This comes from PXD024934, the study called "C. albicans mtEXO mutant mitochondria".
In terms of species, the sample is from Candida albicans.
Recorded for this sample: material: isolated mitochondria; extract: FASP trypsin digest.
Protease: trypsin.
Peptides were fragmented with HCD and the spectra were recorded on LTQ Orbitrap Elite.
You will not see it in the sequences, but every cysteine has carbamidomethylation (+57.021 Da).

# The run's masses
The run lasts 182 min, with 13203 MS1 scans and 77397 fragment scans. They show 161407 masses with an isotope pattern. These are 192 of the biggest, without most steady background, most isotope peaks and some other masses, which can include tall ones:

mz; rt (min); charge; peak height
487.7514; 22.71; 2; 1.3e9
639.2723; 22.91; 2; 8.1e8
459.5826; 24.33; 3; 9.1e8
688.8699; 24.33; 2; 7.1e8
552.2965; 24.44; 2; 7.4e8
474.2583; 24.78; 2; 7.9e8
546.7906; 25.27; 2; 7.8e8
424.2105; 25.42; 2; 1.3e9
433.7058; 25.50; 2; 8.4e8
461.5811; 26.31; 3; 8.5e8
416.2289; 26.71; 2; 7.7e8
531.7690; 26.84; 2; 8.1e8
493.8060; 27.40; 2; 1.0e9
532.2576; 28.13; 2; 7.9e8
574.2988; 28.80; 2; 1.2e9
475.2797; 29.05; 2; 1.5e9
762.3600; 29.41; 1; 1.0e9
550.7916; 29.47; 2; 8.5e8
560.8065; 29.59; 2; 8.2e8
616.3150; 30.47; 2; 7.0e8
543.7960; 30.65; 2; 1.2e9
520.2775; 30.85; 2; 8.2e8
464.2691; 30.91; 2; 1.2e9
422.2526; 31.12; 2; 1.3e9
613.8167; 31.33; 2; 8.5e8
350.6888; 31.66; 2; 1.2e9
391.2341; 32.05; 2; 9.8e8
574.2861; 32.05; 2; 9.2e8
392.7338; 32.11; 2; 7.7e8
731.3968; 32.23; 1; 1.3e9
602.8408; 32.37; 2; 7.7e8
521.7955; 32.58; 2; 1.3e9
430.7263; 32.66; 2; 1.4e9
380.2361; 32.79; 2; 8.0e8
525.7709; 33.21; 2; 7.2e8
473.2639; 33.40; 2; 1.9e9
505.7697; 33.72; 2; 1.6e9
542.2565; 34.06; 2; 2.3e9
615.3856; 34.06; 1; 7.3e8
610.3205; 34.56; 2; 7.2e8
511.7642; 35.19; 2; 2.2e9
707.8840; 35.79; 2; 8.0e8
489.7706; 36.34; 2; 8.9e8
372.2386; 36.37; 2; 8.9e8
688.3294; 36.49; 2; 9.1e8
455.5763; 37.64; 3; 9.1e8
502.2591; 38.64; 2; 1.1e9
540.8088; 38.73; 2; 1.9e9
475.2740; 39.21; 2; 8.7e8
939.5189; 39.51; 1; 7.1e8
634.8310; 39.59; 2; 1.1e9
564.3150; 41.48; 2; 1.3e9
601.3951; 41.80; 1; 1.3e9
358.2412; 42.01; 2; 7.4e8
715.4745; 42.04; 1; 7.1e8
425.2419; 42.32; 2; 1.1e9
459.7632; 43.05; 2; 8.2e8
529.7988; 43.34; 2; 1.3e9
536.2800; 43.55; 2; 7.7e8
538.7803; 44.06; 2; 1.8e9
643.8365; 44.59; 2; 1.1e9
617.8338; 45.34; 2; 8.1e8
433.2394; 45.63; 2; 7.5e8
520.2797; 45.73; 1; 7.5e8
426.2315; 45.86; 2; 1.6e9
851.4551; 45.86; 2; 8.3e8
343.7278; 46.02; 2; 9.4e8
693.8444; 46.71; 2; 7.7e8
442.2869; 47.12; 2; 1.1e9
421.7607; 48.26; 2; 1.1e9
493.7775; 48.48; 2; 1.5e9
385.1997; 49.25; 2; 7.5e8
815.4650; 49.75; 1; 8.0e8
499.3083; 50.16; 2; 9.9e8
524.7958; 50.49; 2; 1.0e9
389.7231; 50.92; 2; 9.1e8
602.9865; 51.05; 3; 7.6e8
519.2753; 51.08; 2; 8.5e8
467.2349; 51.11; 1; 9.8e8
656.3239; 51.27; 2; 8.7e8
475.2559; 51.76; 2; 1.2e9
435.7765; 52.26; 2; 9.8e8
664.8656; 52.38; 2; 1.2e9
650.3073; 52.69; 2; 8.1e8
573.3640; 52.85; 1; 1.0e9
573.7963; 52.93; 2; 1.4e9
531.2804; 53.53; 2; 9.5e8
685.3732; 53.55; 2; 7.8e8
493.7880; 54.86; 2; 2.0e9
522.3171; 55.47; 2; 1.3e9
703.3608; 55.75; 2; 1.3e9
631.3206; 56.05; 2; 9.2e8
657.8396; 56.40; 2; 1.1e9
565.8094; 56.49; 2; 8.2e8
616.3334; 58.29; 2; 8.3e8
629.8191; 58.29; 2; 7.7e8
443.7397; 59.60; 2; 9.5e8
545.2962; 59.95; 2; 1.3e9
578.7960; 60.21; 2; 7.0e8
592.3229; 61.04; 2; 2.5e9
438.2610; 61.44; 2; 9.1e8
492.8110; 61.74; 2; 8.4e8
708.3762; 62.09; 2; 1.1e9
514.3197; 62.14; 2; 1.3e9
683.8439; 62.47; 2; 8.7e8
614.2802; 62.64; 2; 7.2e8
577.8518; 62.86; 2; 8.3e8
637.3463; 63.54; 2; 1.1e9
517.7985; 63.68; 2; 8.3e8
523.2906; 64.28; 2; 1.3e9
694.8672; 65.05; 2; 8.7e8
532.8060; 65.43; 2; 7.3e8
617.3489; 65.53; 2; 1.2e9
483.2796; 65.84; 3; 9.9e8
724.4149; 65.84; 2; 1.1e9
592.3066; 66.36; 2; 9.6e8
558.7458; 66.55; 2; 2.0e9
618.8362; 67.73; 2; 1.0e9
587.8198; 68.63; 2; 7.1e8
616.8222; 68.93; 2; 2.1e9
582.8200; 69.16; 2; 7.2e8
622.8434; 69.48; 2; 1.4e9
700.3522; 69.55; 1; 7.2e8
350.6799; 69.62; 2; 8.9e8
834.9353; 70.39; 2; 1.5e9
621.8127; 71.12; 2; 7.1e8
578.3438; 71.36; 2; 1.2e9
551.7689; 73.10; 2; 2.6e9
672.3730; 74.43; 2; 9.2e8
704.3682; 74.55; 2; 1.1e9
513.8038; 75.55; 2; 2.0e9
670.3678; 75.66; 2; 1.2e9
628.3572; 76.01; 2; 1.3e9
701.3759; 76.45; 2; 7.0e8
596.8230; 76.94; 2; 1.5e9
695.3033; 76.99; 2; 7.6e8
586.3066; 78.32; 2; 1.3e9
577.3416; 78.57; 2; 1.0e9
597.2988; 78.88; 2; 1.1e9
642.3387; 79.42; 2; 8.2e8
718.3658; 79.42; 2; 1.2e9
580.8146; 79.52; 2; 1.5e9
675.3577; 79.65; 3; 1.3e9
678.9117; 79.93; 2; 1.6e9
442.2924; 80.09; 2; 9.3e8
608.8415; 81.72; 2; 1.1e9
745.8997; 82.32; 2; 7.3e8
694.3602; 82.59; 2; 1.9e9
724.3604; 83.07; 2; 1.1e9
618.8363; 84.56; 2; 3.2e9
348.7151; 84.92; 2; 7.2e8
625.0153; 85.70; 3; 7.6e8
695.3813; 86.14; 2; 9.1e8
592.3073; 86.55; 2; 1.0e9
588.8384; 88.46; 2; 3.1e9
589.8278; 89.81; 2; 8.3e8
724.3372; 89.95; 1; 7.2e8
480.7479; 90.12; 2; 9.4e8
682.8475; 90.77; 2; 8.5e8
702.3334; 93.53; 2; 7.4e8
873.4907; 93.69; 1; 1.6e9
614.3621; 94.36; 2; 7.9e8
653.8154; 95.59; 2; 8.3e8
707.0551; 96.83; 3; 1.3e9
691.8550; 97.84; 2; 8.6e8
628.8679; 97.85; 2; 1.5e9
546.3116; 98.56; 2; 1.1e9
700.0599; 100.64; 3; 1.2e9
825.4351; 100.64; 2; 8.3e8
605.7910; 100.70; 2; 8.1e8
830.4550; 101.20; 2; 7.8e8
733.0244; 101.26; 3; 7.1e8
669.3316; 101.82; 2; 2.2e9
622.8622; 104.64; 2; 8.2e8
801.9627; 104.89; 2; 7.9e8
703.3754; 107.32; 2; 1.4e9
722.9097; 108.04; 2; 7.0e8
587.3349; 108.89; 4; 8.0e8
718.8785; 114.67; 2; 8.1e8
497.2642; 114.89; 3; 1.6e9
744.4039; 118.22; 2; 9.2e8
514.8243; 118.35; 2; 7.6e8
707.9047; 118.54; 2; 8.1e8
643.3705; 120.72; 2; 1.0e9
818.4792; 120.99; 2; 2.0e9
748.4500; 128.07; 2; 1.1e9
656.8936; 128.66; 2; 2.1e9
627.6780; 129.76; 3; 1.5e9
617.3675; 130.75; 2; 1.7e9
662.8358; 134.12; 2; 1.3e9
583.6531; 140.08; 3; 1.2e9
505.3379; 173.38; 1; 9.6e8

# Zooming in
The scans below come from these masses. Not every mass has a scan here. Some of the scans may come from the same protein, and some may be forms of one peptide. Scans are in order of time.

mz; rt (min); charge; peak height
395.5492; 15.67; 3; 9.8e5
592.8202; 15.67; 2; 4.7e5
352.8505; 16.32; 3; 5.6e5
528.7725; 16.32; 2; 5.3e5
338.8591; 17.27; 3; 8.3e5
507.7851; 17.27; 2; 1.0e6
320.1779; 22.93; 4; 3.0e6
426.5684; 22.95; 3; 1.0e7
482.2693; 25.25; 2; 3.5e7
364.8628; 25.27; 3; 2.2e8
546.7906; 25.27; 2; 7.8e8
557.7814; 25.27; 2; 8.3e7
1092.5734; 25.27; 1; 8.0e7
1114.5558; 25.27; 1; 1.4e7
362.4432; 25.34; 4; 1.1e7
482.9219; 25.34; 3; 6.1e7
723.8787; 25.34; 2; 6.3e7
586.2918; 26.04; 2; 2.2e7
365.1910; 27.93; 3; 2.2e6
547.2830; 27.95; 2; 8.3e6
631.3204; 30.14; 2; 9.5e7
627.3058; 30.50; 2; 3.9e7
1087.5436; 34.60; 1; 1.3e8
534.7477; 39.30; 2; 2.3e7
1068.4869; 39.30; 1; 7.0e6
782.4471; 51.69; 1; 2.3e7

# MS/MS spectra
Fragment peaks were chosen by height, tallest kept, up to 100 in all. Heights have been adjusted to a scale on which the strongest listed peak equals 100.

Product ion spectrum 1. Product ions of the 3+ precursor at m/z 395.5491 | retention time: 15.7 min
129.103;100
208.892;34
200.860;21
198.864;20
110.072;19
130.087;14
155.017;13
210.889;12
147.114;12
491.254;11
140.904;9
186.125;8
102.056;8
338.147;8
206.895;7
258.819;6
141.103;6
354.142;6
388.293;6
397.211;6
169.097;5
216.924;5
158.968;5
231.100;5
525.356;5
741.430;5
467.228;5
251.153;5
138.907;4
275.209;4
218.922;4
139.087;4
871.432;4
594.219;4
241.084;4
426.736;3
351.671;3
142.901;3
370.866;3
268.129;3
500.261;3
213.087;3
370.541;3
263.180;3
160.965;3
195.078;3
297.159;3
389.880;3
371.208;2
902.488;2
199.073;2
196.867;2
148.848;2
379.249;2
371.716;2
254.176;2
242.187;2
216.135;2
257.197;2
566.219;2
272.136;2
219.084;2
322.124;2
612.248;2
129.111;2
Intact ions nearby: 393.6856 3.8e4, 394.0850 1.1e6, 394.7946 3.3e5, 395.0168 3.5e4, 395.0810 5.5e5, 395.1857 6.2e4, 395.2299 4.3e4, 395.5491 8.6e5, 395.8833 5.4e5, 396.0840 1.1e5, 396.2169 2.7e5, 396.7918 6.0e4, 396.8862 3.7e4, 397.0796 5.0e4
Candidates, best first: {"GKEESEHLKK": "confident"}
From: Mitochondrial outer membrane protein OM14 C-terminal domain-containing protein (CAALFM_C101490WA, Q5A8Z9)
Peak labels: 102.056 [Imm-E]; 110.072 [Imm-H]; 129.103 [y1-H2O]; 130.087 [y1-NH3]; 147.114 [y1]; 169.097 [b2-NH3]; 186.125 [b2]; 257.197 [y2-H2O]; 263.180 [y4++]; 275.209 [y2]; 297.159 [b3-H2O]; 354.142 [internal-SEH]; 379.249 [internal-HLK]; 388.293 [y3]; 426.736 [y7-H2O++]; 467.228 [internal-SEHL]; 491.254 [y8-H2O++]; 500.261 [y8++]; 525.356 [y4]; 741.430 [y6]

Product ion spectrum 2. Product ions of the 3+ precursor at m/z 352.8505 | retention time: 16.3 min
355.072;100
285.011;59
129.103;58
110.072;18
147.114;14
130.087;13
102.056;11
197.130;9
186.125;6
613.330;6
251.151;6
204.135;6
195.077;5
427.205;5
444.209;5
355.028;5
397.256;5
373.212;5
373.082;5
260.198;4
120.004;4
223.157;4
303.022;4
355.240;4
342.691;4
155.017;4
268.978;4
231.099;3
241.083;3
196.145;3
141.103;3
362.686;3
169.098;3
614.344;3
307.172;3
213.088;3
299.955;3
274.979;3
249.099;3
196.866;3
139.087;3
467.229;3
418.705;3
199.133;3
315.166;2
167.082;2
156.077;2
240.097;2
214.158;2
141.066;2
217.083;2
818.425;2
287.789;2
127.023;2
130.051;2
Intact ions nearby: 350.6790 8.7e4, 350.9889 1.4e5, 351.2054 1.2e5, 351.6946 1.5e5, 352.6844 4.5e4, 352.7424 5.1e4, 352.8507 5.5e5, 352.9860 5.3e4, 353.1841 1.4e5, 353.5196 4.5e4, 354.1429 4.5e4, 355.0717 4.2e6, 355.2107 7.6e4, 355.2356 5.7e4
Against scan 1, this peptide measures about 128.10 Da lighter. Recurring here: that scan's b2 and y1. Moved by the same mass, divided by the ion's charge: that scan's y3 to 260.198 (y2 here), y4 to 397.256 (y3 here), y4++ to 199.133 (y3++ here), y6 to 613.330 (y5 here).
Candidates, best first: {"GKEESEHLK": "confident"}
From: Mitochondrial outer membrane protein OM14 C-terminal domain-containing protein (CAALFM_C101490WA, Q5A8Z9)
Peak labels: 102.056 [Imm-E]; 110.072 [Imm-H]; 129.103 [y1-H2O]; 130.087 [y1-NH3]; 147.114 [y1]; 169.098 [b2-NH3]; 186.125 [b2]; 199.133 [y3++]; 260.198 [y2]; 307.172 [y5++]; 315.166 [b3]; 362.686 [y6-H2O++]; 397.256 [y3]; 427.205 [y7-H2O++]; 444.209 [b4]; 467.229 [internal-SEHL]; 613.330 [y5]

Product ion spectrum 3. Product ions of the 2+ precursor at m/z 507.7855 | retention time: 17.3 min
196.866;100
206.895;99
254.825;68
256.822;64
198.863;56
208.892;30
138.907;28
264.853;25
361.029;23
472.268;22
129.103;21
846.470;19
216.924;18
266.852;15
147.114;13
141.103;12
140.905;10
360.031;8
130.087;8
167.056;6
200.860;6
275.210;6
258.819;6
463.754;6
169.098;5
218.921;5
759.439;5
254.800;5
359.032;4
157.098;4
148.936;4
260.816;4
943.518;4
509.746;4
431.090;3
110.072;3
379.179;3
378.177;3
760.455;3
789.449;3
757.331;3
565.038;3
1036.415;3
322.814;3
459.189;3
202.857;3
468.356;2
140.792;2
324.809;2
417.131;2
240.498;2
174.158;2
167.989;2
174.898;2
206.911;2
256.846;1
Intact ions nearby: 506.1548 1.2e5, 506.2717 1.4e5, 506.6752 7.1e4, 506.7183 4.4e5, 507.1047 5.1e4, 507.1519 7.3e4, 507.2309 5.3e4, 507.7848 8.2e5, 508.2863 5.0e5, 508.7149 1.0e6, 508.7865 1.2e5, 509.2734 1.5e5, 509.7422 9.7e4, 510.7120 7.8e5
Candidates, best first: {"APSNEQIKK": "fairly confident"}
From: Mitochondrial outer membrane protein OM14 C-terminal domain-containing protein (CAALFM_C101490WA, Q5A8Z9)
Peak labels: 129.103 [y1-H2O]; 130.087 [y1-NH3]; 141.103 [a2]; 147.114 [y1]; 169.098 [b2]; 275.210 [y2]; 463.754 [y8-NH3++]; 472.268 [y8++]; 759.439 [y6]; 846.470 [y7]; 943.518 [y8]

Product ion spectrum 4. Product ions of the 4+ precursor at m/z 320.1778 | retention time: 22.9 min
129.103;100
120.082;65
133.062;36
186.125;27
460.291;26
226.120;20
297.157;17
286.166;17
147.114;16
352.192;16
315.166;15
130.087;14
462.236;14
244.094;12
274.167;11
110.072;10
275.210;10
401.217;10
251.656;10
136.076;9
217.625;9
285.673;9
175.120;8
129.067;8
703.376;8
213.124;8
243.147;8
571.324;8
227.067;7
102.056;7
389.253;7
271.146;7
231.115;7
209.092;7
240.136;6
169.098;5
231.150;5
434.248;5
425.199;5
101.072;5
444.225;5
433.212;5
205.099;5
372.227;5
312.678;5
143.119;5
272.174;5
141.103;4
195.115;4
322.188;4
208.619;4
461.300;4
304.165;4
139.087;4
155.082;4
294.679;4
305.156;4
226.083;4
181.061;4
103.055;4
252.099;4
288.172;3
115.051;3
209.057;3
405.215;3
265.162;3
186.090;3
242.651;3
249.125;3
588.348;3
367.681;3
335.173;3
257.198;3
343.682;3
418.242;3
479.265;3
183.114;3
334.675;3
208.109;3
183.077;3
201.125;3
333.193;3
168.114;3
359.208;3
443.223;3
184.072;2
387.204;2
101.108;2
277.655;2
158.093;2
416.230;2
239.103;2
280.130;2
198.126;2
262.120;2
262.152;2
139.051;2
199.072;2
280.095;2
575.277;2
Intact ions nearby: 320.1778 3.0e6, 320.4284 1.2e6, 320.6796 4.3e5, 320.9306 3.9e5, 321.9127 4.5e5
Candidates, best first: {"GKEFIDQANKK": "confident"}
From: Mitochondrial outer membrane protein OM14 C-terminal domain-containing protein (CAALFM_C101490WA, Q5A8Z9)
Peak labels: 101.072 [Imm-Q]; 101.108 [Imm-K]; 102.056 [Imm-E]; 120.082 [Imm-F]; 129.103 [y1-H2O]; 130.087 [y1-NH3]; 147.114 [y1]; 168.114 [b2-H2O]; 169.098 [b2-NH3]; 186.125 [b2]; 257.198 [y2-H2O]; 275.210 [y2]; 286.166 [y5-NH3++]; 294.679 [y5++]; 297.157 [b3-H2O]; 315.166 [b3]; 343.682 [y6-NH3++]; 352.192 [y6++]; 372.227 [y3-NH3]; 387.204 [internal-KEF-H2O]; 389.253 [y3]; 405.215 [internal-KEF]; 444.225 [b4-H2O]; 460.291 [y4]; 462.236 [b4]; 571.324 [y5-NH3]; 588.348 [y5]; 703.376 [y6]

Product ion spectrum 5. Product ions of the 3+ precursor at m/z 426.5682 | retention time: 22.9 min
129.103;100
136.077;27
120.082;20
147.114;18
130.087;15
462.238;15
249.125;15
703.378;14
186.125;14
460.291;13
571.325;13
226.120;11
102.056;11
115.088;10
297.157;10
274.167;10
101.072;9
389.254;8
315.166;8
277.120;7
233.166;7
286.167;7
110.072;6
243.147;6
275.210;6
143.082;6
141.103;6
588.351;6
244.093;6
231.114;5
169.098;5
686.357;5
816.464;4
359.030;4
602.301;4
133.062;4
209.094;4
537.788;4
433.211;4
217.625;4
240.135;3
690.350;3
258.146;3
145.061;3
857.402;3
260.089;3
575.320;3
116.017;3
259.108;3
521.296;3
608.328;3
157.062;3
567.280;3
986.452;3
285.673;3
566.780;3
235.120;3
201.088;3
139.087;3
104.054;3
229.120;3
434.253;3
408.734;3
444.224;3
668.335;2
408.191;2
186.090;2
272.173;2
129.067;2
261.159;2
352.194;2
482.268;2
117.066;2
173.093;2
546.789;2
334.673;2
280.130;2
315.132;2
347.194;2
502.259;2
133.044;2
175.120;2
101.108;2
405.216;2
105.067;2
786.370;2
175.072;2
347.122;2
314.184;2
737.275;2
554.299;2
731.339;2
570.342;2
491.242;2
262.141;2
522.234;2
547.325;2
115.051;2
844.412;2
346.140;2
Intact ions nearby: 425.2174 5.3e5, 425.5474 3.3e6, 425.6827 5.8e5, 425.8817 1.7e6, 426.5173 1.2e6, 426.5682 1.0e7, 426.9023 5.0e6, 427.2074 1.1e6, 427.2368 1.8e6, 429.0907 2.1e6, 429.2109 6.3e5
The same neutral mass as scan 4, at another charge and at about the same time. Recurring here: scan 4's b4, y1, y2, y3, y4, y5, y6 and y6++.
Candidates, best first: {"GKEFIDQANKK": "confident"}
From: Mitochondrial outer membrane protein OM14 C-terminal domain-containing protein (CAALFM_C101490WA, Q5A8Z9)
Peak labels: 101.072 [Imm-Q]; 101.108 [Imm-K]; 102.056 [Imm-E]; 120.082 [Imm-F]; 129.103 [y1-H2O]; 130.087 [y1-NH3]; 147.114 [y1]; 169.098 [b2-NH3]; 186.125 [b2]; 275.210 [y2]; 286.167 [y5-NH3++]; 297.157 [b3-H2O]; 314.184 [internal-ANK]; 315.132 [internal-DQA]; 315.166 [b3]; 352.194 [y6++]; 389.254 [y3]; 405.216 [internal-KEF]; 408.734 [y7++]; 444.224 [b4-H2O]; 460.291 [y4]; 462.238 [b4]; 482.268 [y8++]; 537.788 [y9-H2O++]; 546.789 [y9++]; 547.325 [a5]; 571.325 [y5-NH3]; 575.320 [b5]; 588.351 [y5]; 686.357 [y6-NH3]; 690.350 [b6]; 703.378 [y6]; 816.464 [y7]

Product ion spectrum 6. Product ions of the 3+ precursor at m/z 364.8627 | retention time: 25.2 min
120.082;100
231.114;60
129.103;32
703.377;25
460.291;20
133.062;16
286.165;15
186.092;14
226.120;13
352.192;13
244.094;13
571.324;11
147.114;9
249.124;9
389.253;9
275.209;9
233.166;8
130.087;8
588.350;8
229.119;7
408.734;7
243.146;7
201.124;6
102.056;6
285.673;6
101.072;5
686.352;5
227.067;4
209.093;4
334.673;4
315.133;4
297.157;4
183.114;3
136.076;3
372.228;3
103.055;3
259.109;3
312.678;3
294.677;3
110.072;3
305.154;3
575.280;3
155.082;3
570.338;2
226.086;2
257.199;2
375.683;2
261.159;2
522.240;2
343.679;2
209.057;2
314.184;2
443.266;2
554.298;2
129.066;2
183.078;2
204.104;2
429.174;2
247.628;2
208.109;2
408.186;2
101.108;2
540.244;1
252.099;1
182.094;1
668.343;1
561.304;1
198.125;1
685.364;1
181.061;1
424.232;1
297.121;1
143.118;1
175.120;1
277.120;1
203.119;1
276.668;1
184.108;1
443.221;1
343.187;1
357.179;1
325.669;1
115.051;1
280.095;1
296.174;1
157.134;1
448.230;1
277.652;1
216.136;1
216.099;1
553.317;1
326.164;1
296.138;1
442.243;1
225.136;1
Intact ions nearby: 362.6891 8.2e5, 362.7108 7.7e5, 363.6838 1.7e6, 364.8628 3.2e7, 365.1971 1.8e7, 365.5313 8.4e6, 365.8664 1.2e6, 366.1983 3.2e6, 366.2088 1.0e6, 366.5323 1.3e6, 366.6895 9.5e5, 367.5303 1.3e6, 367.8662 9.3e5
Compared with scan 4, this peptide measures about 185.12 Da lighter. Shared peaks include that scan's y1, y2, y3, y4, y5, y5++, y6 and y6++. Moved by the same mass: that scan's b4 to 277.120 (b2 here).
Candidates, best first: {"EFIDQANKK": "confident"}
From: Mitochondrial outer membrane protein OM14 C-terminal domain-containing protein (CAALFM_C101490WA, Q5A8Z9)
Peak labels: 101.072 [Imm-Q]; 101.108 [Imm-K]; 102.056 [a1]; 120.082 [Imm-F]; 129.103 [y1-H2O]; 130.087 [y1-NH3]; 147.114 [y1]; 201.124 [internal-ID-CO]; 216.099 [internal-DQ-CO]; 229.119 [internal-ID]; 233.166 [internal-FI-CO]; 243.146 [internal-NK]; 244.094 [internal-DQ]; 249.124 [a2]; 257.199 [y2-H2O]; 259.109 [b2-H2O]; 261.159 [internal-FI]; 275.209 [y2]; 277.120 [b2]; 286.165 [y5-NH3++]; 294.677 [y5++]; 314.184 [internal-ANK]; 315.133 [internal-DQA]; 343.187 [y6-H2O++]; 343.679 [y6-NH3++]; 352.192 [y6++]; 357.179 [internal-IDQ]; 372.228 [y3-NH3]; 389.253 [y3]; 408.734 [y7++]; 429.174 [internal-DQAN]; 442.243 [internal-QANK]; 443.266 [y4-NH3]; 460.291 [y4]; 571.324 [y5-NH3]; 588.350 [y5]; 685.364 [y6-H2O]; 686.352 [y6-NH3]; 703.377 [y6]

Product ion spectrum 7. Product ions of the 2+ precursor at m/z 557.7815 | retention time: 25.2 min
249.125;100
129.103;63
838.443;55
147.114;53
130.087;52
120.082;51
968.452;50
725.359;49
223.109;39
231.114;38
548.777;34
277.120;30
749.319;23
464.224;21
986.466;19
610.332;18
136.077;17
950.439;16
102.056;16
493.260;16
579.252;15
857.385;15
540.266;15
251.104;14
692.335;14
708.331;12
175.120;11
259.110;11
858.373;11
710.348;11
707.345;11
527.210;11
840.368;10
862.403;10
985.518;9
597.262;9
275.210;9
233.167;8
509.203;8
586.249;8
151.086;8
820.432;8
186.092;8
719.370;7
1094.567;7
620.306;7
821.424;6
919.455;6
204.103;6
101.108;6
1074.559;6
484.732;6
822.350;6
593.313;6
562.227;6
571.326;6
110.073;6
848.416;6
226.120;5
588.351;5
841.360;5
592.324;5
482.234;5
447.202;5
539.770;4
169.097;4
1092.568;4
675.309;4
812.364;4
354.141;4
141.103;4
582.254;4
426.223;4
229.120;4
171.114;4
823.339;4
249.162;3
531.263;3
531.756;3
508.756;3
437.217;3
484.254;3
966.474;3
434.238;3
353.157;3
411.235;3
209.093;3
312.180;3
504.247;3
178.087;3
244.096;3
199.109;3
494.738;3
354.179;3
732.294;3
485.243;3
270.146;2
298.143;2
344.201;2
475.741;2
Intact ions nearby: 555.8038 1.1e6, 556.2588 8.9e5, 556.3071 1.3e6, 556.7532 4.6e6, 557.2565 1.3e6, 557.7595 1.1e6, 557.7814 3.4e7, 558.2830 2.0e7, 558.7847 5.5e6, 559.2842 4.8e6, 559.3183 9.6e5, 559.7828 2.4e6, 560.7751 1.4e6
Compared with scan 6, this peptide measures about 21.98 Da heavier. Recurring here: scan 6's b2, y1, y2 and y5. Moved by the same mass: that scan's y6 to 725.359.
Candidates, best first: {"EFIDQANKK and a sodium ion in place of a proton (+21.982 Da), position not fixed by the fragments": "fairly confident"}
From: Mitochondrial outer membrane protein OM14 C-terminal domain-containing protein (CAALFM_C101490WA, Q5A8Z9)
Peak labels: 101.108 [Imm-K]; 102.056 [a1]; 120.082 [Imm-F]; 129.103 [y1-H2O]; 130.087 [y1-NH3]; 147.114 [y1]; 249.125 [a2]; 251.104 [internal-ID[Cation:Na]]; 259.110 [b2-H2O]; 275.210 [y2]; 277.120 [b2]; 354.179 [y6-H2O++]; 484.254 [y8-H2O++]; 484.732 [b8++]; 493.260 [y8++]; 509.203 [b4-H2O]; 527.210 [b4]; 548.777 [p-H2O++]; 571.326 [y5-NH3]; 588.351 [y5]; 707.345 [y6-H2O]; 708.331 [y6-NH3]; 725.359 [y6]; 820.432 [y7-H2O]; 821.424 [y7-NH3]; 822.350 [b7-H2O]; 838.443 [y7]; 950.439 [b8-H2O]; 968.452 [b8]; 985.518 [y8]

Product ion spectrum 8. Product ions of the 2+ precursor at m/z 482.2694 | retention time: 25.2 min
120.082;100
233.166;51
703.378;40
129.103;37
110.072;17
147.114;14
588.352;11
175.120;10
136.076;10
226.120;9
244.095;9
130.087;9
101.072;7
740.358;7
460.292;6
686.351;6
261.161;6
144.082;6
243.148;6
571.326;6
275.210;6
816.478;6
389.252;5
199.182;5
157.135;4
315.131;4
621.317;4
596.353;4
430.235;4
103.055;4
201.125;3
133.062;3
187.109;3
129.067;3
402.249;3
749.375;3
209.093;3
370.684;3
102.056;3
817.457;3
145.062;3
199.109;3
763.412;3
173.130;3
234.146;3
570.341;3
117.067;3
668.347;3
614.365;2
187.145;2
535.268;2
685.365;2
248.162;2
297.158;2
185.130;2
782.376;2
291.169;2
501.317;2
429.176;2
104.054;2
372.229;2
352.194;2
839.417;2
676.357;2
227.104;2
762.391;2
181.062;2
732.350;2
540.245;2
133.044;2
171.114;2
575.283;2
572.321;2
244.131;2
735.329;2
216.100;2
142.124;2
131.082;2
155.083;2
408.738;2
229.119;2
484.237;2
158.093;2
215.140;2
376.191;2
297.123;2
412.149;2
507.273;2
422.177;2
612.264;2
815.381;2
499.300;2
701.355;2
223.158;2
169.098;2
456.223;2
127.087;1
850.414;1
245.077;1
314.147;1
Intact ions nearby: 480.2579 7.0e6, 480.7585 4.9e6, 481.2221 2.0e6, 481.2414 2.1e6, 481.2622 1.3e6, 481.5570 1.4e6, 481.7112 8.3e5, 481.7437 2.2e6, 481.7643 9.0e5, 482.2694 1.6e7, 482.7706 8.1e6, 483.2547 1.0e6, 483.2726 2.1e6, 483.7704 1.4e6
Compared with scan 6, this peptide measures about 129.04 Da lighter. The two peak together, so the shorter may have broken off the longer in the ion source. Shared peaks include scan 6's y1, y2, y3, y4, y5, y6, y6++ and y7++.
Candidates, best first: {"FIDQANKK": "confident"}
From: Mitochondrial outer membrane protein OM14 C-terminal domain-containing protein (CAALFM_C101490WA, Q5A8Z9)
Peak labels: 101.072 [Imm-Q]; 120.082 [Imm-F]; 129.103 [y1-H2O]; 130.087 [y1-NH3]; 147.114 [y1]; 201.125 [internal-ID-CO]; 216.100 [internal-DQ-CO]; 229.119 [internal-ID]; 233.166 [a2]; 243.148 [b2-H2O]; 244.095 [internal-DQ]; 261.161 [b2]; 275.210 [y2]; 314.147 [internal-QAN]; 315.131 [internal-DQA]; 352.194 [y6++]; 372.229 [y3-NH3]; 376.191 [b3]; 389.252 [y3]; 408.738 [y7++]; 429.176 [internal-DQAN]; 460.292 [y4]; 571.326 [y5-NH3]; 575.283 [b5]; 588.352 [y5]; 685.365 [y6-H2O]; 686.351 [y6-NH3]; 703.378 [y6]

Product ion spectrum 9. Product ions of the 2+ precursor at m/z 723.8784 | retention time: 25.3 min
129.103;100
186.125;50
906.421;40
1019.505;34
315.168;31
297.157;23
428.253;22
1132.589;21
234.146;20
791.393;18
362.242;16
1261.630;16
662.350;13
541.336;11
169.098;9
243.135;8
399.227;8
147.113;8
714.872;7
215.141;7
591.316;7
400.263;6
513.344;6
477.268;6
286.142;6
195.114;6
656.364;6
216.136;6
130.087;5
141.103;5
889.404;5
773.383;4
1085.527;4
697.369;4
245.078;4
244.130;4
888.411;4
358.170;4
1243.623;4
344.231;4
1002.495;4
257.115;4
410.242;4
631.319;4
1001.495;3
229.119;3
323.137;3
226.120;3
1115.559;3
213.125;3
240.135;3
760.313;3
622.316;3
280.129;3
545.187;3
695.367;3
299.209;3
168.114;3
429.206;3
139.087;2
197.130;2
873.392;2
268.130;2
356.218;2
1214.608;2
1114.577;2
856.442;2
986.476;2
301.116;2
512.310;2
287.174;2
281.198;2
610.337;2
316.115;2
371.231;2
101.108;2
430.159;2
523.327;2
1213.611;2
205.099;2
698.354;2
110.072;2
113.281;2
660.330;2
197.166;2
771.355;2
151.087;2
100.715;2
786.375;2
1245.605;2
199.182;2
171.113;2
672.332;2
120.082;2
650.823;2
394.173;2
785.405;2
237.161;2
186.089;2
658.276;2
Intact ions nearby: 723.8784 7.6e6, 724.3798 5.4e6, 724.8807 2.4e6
Candidates, best first: {"GKELLDEANDKSK": "confident"}
From: Mitochondrial outer membrane protein OM14 C-terminal domain-containing protein (CAALFM_C101490WA, Q5A8Z9)
Peak labels: 101.108 [Imm-K]; 129.103 [y1-H2O]; 130.087 [y1-NH3]; 147.113 [y1]; 168.114 [b2-H2O]; 169.098 [b2-NH3]; 186.089 [internal-AN]; 186.125 [b2]; 215.141 [internal-EL-CO]; 216.136 [y2-H2O]; 229.119 [internal-LD]; 234.146 [y2]; 243.135 [internal-EL]; 244.130 [internal-DK]; 245.078 [internal-DE]; 287.174 [a3]; 297.157 [b3-H2O]; 301.116 [internal-AND]; 315.168 [b3]; 316.115 [internal-DEA]; 344.231 [y3-H2O]; 356.218 [internal-ELL]; 362.242 [y3]; 371.231 [internal-KEL]; 410.242 [b4-H2O]; 428.253 [b4]; 430.159 [internal-DEAN]; 477.268 [y4]; 513.344 [a5]; 523.327 [b5-H2O]; 541.336 [b5]; 591.316 [y5]; 622.316 [y11-H2O++]; 631.319 [y11++]; 650.823 [b12++]; 656.364 [b6]; 662.350 [y6]; 695.367 [y12++]; 714.872 [p-H2O++]; 773.383 [y7-H2O]; 785.405 [b7]; 791.393 [y7]; 856.442 [b8]; 888.411 [y8-H2O]; 906.421 [y8]; 1001.495 [y9-H2O]; 1002.495 [y9-H2O iso1]; 1019.505 [y9]; 1114.577 [y10-H2O]; 1115.559 [y10-NH3]; 1132.589 [y10]; 1213.611 [b11]; 1214.608 [b11 iso1]; 1243.623 [y11-H2O]; 1261.630 [y11]

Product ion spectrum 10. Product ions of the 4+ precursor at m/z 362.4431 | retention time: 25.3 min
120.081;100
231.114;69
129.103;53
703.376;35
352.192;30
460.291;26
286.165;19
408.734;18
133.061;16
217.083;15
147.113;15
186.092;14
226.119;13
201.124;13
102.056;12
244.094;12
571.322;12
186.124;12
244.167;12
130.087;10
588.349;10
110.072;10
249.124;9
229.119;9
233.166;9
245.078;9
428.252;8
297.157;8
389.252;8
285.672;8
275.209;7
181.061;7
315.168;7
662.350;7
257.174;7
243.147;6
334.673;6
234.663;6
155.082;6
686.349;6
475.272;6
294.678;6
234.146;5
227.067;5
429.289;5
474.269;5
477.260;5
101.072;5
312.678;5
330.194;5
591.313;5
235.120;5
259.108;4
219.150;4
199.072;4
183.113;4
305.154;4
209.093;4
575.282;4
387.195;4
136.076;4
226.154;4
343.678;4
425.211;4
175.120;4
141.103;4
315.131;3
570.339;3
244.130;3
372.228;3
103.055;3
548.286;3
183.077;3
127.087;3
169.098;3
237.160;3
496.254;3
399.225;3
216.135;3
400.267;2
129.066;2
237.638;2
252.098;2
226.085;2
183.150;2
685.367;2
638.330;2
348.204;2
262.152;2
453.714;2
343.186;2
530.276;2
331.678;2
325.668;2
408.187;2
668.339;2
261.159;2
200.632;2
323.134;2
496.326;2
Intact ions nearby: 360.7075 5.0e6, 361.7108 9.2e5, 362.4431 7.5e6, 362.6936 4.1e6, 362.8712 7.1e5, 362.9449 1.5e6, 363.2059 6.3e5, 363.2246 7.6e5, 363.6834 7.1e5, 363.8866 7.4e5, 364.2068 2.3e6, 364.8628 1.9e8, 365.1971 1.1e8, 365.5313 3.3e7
The same neutral mass as scan 9, in a different charge state and at about the same time. The peaks in common include that scan's b2, b3, b4, y1, y2, y5 and y6.
Candidates, best first: {"GKELLDEANDKSK": "fairly confident"}
From: Mitochondrial outer membrane protein OM14 C-terminal domain-containing protein (CAALFM_C101490WA, Q5A8Z9)
Peak labels: 102.056 [Imm-E]; 129.103 [y1-H2O]; 130.087 [y1-NH3]; 147.113 [y1]; 169.098 [b2-NH3]; 186.124 [b2]; 216.135 [y2-H2O]; 234.146 [y2]; 297.157 [b3-H2O]; 315.168 [b3]; 331.678 [y6++]; 387.195 [y7-H2O++]; 428.252 [b4]; 453.714 [y8++]; 591.313 [y5]; 662.350 [y6]

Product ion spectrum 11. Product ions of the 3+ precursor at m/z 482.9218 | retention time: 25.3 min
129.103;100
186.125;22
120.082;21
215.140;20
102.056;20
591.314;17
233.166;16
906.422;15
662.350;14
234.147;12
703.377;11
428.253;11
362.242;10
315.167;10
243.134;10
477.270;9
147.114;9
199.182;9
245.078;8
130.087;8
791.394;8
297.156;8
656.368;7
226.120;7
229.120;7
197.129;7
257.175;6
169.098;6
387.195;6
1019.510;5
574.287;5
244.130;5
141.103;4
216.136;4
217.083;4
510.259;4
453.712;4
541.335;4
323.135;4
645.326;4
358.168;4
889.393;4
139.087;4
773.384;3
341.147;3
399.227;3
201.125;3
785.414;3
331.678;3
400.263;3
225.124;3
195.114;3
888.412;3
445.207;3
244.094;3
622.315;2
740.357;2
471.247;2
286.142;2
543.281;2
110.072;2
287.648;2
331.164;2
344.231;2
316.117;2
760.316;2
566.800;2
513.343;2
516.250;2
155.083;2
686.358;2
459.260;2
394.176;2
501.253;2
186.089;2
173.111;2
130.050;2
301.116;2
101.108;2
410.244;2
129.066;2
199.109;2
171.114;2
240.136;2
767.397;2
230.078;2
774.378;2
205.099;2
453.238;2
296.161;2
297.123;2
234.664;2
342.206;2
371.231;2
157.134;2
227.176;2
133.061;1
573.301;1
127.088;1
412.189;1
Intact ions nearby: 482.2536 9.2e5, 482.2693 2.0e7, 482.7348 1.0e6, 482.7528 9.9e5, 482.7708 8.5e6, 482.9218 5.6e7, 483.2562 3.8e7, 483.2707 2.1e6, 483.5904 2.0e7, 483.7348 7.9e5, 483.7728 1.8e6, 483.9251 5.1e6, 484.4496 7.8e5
Same neutral mass as scan 10, at another charge and at about the same time. Recurring here: that scan's b3, b4, y1, y2, y5, y6, y6++ and y8++.
Candidates, best first: {"GKELLDEANDKSK": "confident"}
From: Mitochondrial outer membrane protein OM14 C-terminal domain-containing protein (CAALFM_C101490WA, Q5A8Z9)
Peak labels: 101.108 [Imm-K]; 102.056 [Imm-E]; 129.103 [y1-H2O]; 130.087 [y1-NH3]; 147.114 [y1]; 169.098 [b2-NH3]; 173.111 [y3-NH3++]; 186.089 [internal-AN]; 186.125 [b2]; 199.182 [internal-LL-CO]; 201.125 [internal-LD-CO]; 215.140 [internal-EL-CO]; 216.136 [y2-H2O]; 217.083 [internal-DE-CO]; 225.124 [internal-EL-H2O]; 227.176 [internal-LL]; 229.120 [internal-LD]; 230.078 [internal-ND]; 234.147 [y2]; 243.134 [internal-EL]; 244.130 [internal-DK]; 245.078 [internal-DE]; 287.648 [y5-NH3++]; 296.161 [y5++]; 297.156 [b3-H2O]; 301.116 [internal-AND]; 315.167 [b3]; 316.117 [internal-DEA]; 331.164 [internal-DKS]; 331.678 [y6++]; 342.206 [internal-LLD]; 344.231 [y3-H2O]; 362.242 [y3]; 371.231 [internal-KEL]; 387.195 [y7-H2O++]; 410.244 [b4-H2O]; 428.253 [b4]; 445.207 [y8-NH3++]; 453.712 [y8++]; 459.260 [y4-H2O]; 471.247 [internal-ELLD]; 477.270 [y4]; 501.253 [y9-H2O++]; 510.259 [y9++]; 513.343 [a5]; 541.335 [b5]; 566.800 [y10++]; 573.301 [y5-H2O]; 574.287 [y5-NH3]; 591.314 [y5]; 622.315 [y11-H2O++]; 645.326 [y6-NH3]; 656.368 [b6]; 662.350 [y6]; 686.358 [y12-H2O++]; 767.397 [b7-H2O]; 773.384 [y7-H2O]; 785.414 [b7]; 791.394 [y7]; 888.412 [y8-H2O]; 889.393 [y8-NH3]; 906.422 [y8]; 1019.510 [y9]

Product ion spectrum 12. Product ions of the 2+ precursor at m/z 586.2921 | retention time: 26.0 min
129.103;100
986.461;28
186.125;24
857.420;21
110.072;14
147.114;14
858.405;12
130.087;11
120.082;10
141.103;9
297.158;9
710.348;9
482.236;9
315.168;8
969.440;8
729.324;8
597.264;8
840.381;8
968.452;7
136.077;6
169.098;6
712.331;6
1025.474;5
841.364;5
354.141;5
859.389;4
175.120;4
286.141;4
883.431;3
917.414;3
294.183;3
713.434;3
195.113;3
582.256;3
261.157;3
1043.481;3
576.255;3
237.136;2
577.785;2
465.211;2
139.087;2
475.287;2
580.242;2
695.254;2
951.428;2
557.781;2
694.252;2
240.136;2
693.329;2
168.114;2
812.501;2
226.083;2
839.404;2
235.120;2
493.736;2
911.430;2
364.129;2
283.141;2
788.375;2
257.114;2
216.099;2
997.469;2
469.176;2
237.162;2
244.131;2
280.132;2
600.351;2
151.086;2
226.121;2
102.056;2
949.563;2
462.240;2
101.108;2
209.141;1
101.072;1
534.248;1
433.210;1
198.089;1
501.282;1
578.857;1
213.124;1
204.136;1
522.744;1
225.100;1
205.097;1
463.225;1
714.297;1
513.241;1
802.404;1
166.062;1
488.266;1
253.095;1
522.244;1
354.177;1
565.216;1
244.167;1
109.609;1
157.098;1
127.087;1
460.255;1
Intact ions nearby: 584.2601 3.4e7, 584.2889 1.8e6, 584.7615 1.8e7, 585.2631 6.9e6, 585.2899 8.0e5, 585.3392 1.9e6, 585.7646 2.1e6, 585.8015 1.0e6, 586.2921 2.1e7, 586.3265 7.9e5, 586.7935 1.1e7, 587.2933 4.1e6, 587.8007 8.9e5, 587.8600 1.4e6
Compared with scan 4, the neutral mass is about 106.11 Da lighter. Shared peaks include that scan's b2, b3, b4 and y1. Moved by the same mass: scan 4's y6 to 597.264 (y5 here).
Candidates, best first: {"GKEFIDQANK with a sodium ion in place of a proton (+21.982 Da) (unlocalised)": "fairly confident"}
From: Mitochondrial outer membrane protein OM14 C-terminal domain-containing protein (CAALFM_C101490WA, Q5A8Z9)
Peak labels: 101.072 [Imm-Q]; 101.108 [Imm-K]; 102.056 [Imm-E]; 120.082 [Imm-F]; 129.103 [y1-H2O]; 130.087 [y1-NH3]; 147.114 [y1]; 168.114 [b2-H2O]; 169.098 [b2-NH3]; 186.125 [b2]; 244.131 [y2-NH3]; 261.157 [y2]; 297.158 [b3-H2O]; 315.168 [b3]; 460.255 [y4]; 462.240 [b4]; 493.736 [y8++]; 513.241 [b9++]; 557.781 [y9++]; 577.785 [p-NH3++]; 580.242 [y5-NH3]; 597.264 [y5]; 693.329 [y6-NH3]; 710.348 [y6]; 712.331 [b6]; 839.404 [y7-H2O]; 857.420 [y7]; 883.431 [a8]; 911.430 [b8]; 968.452 [y8-H2O]; 969.440 [y8-NH3]; 986.461 [y8]; 1025.474 [b9]

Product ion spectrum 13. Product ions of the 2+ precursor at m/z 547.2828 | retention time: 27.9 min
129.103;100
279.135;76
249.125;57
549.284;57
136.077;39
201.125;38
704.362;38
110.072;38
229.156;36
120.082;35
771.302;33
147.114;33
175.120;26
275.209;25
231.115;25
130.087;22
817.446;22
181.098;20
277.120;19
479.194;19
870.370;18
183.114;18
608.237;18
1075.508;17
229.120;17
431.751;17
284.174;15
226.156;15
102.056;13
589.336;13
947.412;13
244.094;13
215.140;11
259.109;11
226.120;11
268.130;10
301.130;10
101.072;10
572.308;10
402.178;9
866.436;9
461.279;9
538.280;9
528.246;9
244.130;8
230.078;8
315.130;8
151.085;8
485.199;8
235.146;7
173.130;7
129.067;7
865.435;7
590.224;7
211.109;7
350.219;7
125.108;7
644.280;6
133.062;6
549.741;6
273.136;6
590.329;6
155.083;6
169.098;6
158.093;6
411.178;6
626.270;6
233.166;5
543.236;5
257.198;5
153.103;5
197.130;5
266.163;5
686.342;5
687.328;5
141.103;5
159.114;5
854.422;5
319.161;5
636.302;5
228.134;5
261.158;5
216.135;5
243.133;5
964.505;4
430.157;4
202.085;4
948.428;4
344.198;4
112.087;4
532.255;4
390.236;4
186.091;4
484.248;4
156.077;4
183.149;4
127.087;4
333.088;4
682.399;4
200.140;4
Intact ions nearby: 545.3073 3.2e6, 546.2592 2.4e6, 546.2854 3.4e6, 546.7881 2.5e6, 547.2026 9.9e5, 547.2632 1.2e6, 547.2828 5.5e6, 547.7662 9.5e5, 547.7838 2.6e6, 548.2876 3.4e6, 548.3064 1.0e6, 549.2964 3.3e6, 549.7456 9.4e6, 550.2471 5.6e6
Compared with scan 6, the neutral mass is about 0.98 Da heavier. Shared peaks include scan 6's b2, y1 and y2. Shifted by that mass: that scan's y3 to 390.236, y4 to 461.279, y5 to 589.336, y6 to 704.362.
Candidates, best first: {"EFIDQAN[Deamidated]KK": "confident"}
From: Mitochondrial outer membrane protein OM14 C-terminal domain-containing protein (CAALFM_C101490WA, Q5A8Z9)
Peak labels: 101.072 [Imm-Q]; 102.056 [a1]; 120.082 [Imm-F]; 129.103 [y1-H2O]; 130.087 [y1-NH3]; 147.114 [y1]; 249.125 [a2]; 257.198 [y2-H2O]; 259.109 [b2-H2O]; 275.209 [y2]; 277.120 [b2]; 315.130 [internal-DQA]; 390.236 [y3]; 430.157 [internal-DQAN[Deamidated]]; 461.279 [y4]; 538.280 [p-H2O++]; 572.308 [y5-NH3]; 589.336 [y5]; 687.328 [y6-NH3]; 704.362 [y6]; 817.446 [y7]

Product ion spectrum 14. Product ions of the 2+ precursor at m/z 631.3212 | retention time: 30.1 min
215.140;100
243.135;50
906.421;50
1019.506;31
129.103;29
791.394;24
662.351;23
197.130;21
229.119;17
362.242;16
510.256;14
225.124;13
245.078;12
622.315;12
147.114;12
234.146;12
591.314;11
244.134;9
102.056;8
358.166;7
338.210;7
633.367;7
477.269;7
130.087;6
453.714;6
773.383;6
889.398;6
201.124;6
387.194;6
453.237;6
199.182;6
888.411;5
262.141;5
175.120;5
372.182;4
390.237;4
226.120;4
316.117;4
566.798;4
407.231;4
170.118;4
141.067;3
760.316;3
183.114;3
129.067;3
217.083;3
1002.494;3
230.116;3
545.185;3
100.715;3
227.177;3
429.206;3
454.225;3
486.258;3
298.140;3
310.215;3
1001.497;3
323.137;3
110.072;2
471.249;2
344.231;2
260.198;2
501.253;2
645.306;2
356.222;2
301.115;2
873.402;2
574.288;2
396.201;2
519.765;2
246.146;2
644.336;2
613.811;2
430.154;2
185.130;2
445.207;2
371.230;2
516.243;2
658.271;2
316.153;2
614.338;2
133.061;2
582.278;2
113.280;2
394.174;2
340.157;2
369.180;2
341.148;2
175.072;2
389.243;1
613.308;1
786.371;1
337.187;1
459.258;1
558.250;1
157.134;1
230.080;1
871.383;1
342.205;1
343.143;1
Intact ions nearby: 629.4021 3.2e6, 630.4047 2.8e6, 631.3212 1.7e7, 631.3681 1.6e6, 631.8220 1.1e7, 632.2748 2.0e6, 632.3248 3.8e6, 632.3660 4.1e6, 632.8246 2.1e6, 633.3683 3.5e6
Against scan 9, the neutral mass is about 185.11 Da lighter. Shared peaks include that scan's y2, y3, y4, y5, y6, y7, y8 and y9. Shifted by that mass: that scan's b4 to 243.135 (b2 here), b5 to 356.222 (b3 here), b6 to 471.249 (b4 here).
Candidates, best first: {"ELLDEANDKSK": "confident"}
From: Mitochondrial outer membrane protein OM14 C-terminal domain-containing protein (CAALFM_C101490WA, Q5A8Z9)
Peak labels: 102.056 [a1]; 129.103 [y1-H2O]; 130.087 [y1-NH3]; 147.114 [y1]; 199.182 [internal-LL-CO]; 201.124 [internal-LD-CO]; 215.140 [a2]; 217.083 [internal-DE-CO]; 225.124 [b2-H2O]; 227.177 [internal-LL]; 229.119 [internal-LD]; 230.080 [internal-ND]; 234.146 [y2]; 243.135 [b2]; 245.078 [internal-DE]; 301.115 [internal-AND]; 316.117 [internal-DEA]; 338.210 [b3-H2O]; 342.205 [internal-LLD]; 344.231 [y3-H2O]; 356.222 [b3]; 358.166 [internal-LDE]; 362.242 [y3]; 387.194 [y7-H2O++]; 396.201 [y7++]; 445.207 [internal-NDKS]; 453.237 [b4-H2O]; 453.714 [y8++]; 459.258 [y4-H2O]; 471.249 [b4]; 477.269 [y4]; 501.253 [y9-H2O++]; 510.256 [y9++]; 566.798 [y10++]; 574.288 [y5-NH3]; 582.278 [b5-H2O]; 591.314 [y5]; 622.315 [p-H2O++]; 644.336 [y6-H2O]; 662.351 [y6]; 773.383 [y7-H2O]; 791.394 [y7]; 888.411 [y8-H2O]; 889.398 [y8-NH3]; 906.421 [y8]; 1001.497 [y9-H2O]; 1002.494 [y9-H2O iso1]; 1019.506 [y9]

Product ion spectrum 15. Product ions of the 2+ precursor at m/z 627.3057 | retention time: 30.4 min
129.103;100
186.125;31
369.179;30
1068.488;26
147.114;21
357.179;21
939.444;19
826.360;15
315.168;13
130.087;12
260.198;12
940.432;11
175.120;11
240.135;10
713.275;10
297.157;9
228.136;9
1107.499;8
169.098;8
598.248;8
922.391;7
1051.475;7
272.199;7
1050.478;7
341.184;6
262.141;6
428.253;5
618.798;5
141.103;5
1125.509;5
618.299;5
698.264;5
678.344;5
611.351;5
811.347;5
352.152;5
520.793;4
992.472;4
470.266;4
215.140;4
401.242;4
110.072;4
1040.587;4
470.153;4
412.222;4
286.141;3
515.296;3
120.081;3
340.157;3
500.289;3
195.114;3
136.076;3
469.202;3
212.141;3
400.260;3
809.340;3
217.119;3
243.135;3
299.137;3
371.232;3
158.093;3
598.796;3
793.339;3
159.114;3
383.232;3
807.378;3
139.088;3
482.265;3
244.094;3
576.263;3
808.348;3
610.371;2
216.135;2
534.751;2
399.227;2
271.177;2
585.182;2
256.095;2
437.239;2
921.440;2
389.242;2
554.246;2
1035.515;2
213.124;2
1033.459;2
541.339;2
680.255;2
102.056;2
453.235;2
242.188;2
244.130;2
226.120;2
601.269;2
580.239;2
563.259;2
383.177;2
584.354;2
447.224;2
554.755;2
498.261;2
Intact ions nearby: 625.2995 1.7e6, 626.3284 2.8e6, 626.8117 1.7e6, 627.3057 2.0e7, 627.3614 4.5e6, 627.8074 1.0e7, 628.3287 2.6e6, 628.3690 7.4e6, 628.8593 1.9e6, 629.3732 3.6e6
Against scan 9, the neutral mass is about 193.15 Da lighter. Recurring here: that scan's b2, b3, b4, b5 and y1. Shifted by that mass: scan 9's y7 to 598.248 (y5 here), y8 to 713.275 (y6 here), y9 to 826.360 (y7 here), y10 to 939.444 (y8 here), y11 to 1068.488 (y9 here).
Candidates, best first: {"GKELLDEANDK + a sodium ion in place of a proton (+21.982 Da) (site open)": "fairly confident"}
From: Mitochondrial outer membrane protein OM14 C-terminal domain-containing protein (CAALFM_C101490WA, Q5A8Z9)
Peak labels: 102.056 [Imm-E]; 129.103 [y1-H2O]; 130.087 [y1-NH3]; 147.114 [y1]; 169.098 [b2-NH3]; 186.125 [b2]; 244.130 [y2-H2O]; 262.141 [y2]; 297.157 [b3-H2O]; 315.168 [b3]; 371.232 [internal-KEL]; 400.260 [a4]; 428.253 [b4]; 447.224 [y4]; 534.751 [y9++]; 541.339 [b5]; 580.239 [y5-H2O]; 598.248 [y5]; 598.796 [y10++]; 618.299 [p-H2O++]; 618.798 [p-NH3++]; 713.275 [y6]; 808.348 [y7-H2O]; 809.340 [y7-NH3]; 826.360 [y7]; 921.440 [y8-H2O]; 939.444 [y8]; 992.472 [b9]; 1050.478 [y9-H2O]; 1051.475 [y9-H2O iso1]; 1068.488 [y9]; 1107.499 [b10]

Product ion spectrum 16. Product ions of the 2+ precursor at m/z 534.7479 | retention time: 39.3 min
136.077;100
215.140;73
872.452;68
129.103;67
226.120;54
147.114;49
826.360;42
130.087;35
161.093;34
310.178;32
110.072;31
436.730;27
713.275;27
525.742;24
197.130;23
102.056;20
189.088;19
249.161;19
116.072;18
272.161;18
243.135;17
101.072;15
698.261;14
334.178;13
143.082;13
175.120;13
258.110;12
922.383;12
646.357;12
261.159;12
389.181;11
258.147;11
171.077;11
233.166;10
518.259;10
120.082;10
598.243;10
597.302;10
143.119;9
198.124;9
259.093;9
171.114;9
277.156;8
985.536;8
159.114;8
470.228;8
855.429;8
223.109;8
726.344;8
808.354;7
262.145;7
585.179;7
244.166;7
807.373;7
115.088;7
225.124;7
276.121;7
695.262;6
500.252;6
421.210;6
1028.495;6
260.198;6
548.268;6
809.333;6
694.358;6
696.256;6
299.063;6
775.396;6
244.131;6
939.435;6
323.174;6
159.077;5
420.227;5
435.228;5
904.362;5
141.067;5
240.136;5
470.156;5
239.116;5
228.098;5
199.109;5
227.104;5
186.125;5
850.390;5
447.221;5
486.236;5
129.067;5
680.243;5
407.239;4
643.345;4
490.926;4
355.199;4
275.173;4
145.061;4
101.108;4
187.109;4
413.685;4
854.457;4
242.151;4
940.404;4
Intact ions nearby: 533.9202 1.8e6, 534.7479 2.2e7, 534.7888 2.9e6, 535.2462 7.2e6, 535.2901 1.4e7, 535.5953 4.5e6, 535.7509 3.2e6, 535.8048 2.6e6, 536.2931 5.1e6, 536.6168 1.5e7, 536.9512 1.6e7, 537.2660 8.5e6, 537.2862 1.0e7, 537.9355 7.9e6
Compared with scan 15, the neutral mass is about 185.12 Da lighter. Recurring here: that scan's y1, y2, y4, y6, y7 and y8. Shifted by that mass: scan 15's b4 to 243.135 (b2 here), b10 to 922.383 (b8 here).
Candidates, best first: {"ELLDEANDK with a sodium ion in place of a proton (+21.982 Da); the site is not settled": "fairly confident"}
From: Mitochondrial outer membrane protein OM14 C-terminal domain-containing protein (CAALFM_C101490WA, Q5A8Z9)
Peak labels: 101.108 [Imm-K]; 102.056 [a1]; 129.103 [y1-H2O]; 130.087 [y1-NH3]; 147.114 [y1]; 215.140 [a2]; 225.124 [b2-H2O]; 243.135 [b2]; 244.131 [y2-H2O]; 262.145 [y2]; 413.685 [y7++]; 447.221 [y4]; 470.228 [y8++]; 525.742 [p-H2O++]; 695.262 [y6-H2O]; 696.256 [y6-NH3]; 713.275 [y6]; 808.354 [y7-H2O]; 809.333 [y7-NH3]; 826.360 [y7]; 904.362 [b8-H2O]; 922.383 [b8]; 939.435 [y8]

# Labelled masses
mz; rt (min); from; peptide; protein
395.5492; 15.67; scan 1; GKEESEHLKK; Mitochondrial outer membrane protein OM14 C-terminal domain-containing protein (Q5A8Z9)
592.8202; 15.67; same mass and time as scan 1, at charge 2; GKEESEHLKK; Mitochondrial outer membrane protein OM14 C-terminal domain-containing protein (Q5A8Z9)
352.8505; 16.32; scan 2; GKEESEHLK; Mitochondrial outer membrane protein OM14 C-terminal domain-containing protein (Q5A8Z9)
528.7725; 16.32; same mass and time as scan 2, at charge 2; GKEESEHLK; Mitochondrial outer membrane protein OM14 C-terminal domain-containing protein (Q5A8Z9)
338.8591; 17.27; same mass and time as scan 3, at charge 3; APSNEQIKK; Mitochondrial outer membrane protein OM14 C-terminal domain-containing protein (Q5A8Z9)
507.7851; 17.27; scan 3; APSNEQIKK; Mitochondrial outer membrane protein OM14 C-terminal domain-containing protein (Q5A8Z9)
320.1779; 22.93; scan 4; GKEFIDQANKK; Mitochondrial outer membrane protein OM14 C-terminal domain-containing protein (Q5A8Z9)
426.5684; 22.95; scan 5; GKEFIDQANKK; Mitochondrial outer membrane protein OM14 C-terminal domain-containing protein (Q5A8Z9)
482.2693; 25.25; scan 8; FIDQANKK; Mitochondrial outer membrane protein OM14 C-terminal domain-containing protein (Q5A8Z9)
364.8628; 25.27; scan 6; EFIDQANKK; Mitochondrial outer membrane protein OM14 C-terminal domain-containing protein (Q5A8Z9)
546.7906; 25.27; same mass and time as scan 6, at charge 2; EFIDQANKK; Mitochondrial outer membrane protein OM14 C-terminal domain-containing protein (Q5A8Z9)
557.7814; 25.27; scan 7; EFIDQANKK + a sodium ion in place of a proton (+21.982 Da) (site open); Mitochondrial outer membrane protein OM14 C-terminal domain-containing protein (Q5A8Z9)
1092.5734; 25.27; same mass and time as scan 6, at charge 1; EFIDQANKK; Mitochondrial outer membrane protein OM14 C-terminal domain-containing protein (Q5A8Z9)
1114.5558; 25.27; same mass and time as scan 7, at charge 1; EFIDQANKK and a sodium ion in place of a proton (+21.982 Da), position not fixed by the fragments; Mitochondrial outer membrane protein OM14 C-terminal domain-containing protein (Q5A8Z9)
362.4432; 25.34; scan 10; GKELLDEANDKSK; Mitochondrial outer membrane protein OM14 C-terminal domain-containing protein (Q5A8Z9)
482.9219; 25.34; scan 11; GKELLDEANDKSK; Mitochondrial outer membrane protein OM14 C-terminal domain-containing protein (Q5A8Z9)
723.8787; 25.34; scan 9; GKELLDEANDKSK; Mitochondrial outer membrane protein OM14 C-terminal domain-containing protein (Q5A8Z9)
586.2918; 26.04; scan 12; GKEFIDQANK with a sodium ion in place of a proton (+21.982 Da); the site is not settled; Mitochondrial outer membrane protein OM14 C-terminal domain-containing protein (Q5A8Z9)
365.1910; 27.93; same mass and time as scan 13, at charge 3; EFIDQAN[Deamidated]KK; Mitochondrial outer membrane protein OM14 C-terminal domain-containing protein (Q5A8Z9)
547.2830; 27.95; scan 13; EFIDQAN[Deamidated]KK; Mitochondrial outer membrane protein OM14 C-terminal domain-containing protein (Q5A8Z9)
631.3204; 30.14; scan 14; ELLDEANDKSK; Mitochondrial outer membrane protein OM14 C-terminal domain-containing protein (Q5A8Z9)
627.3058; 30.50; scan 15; GKELLDEANDK, carrying a sodium ion in place of a proton (+21.982 Da) at an undetermined site; Mitochondrial outer membrane protein OM14 C-terminal domain-containing protein (Q5A8Z9)
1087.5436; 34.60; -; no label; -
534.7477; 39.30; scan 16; ELLDEANDK with a sodium ion in place of a proton (+21.982 Da); the site is not settled; Mitochondrial outer membrane protein OM14 C-terminal domain-containing protein (Q5A8Z9)
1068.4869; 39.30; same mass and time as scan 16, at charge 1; ELLDEANDK and a sodium ion in place of a proton (+21.982 Da), position not fixed by the fragments; Mitochondrial outer membrane protein OM14 C-terminal domain-containing protein (Q5A8Z9)
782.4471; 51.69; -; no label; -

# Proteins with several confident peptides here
- Scans 1, 2, 3, 4, 5, 6, 7, 8, 9, 10, 11, 12, 13, 14, 15 and 16: 11 peptides of Mitochondrial outer membrane protein OM14 C-terminal domain-containing protein (CAALFM_C101490WA, Q5A8Z9). These scans cover residues 5-13, 26-35 and 48-71 of its 200 residues.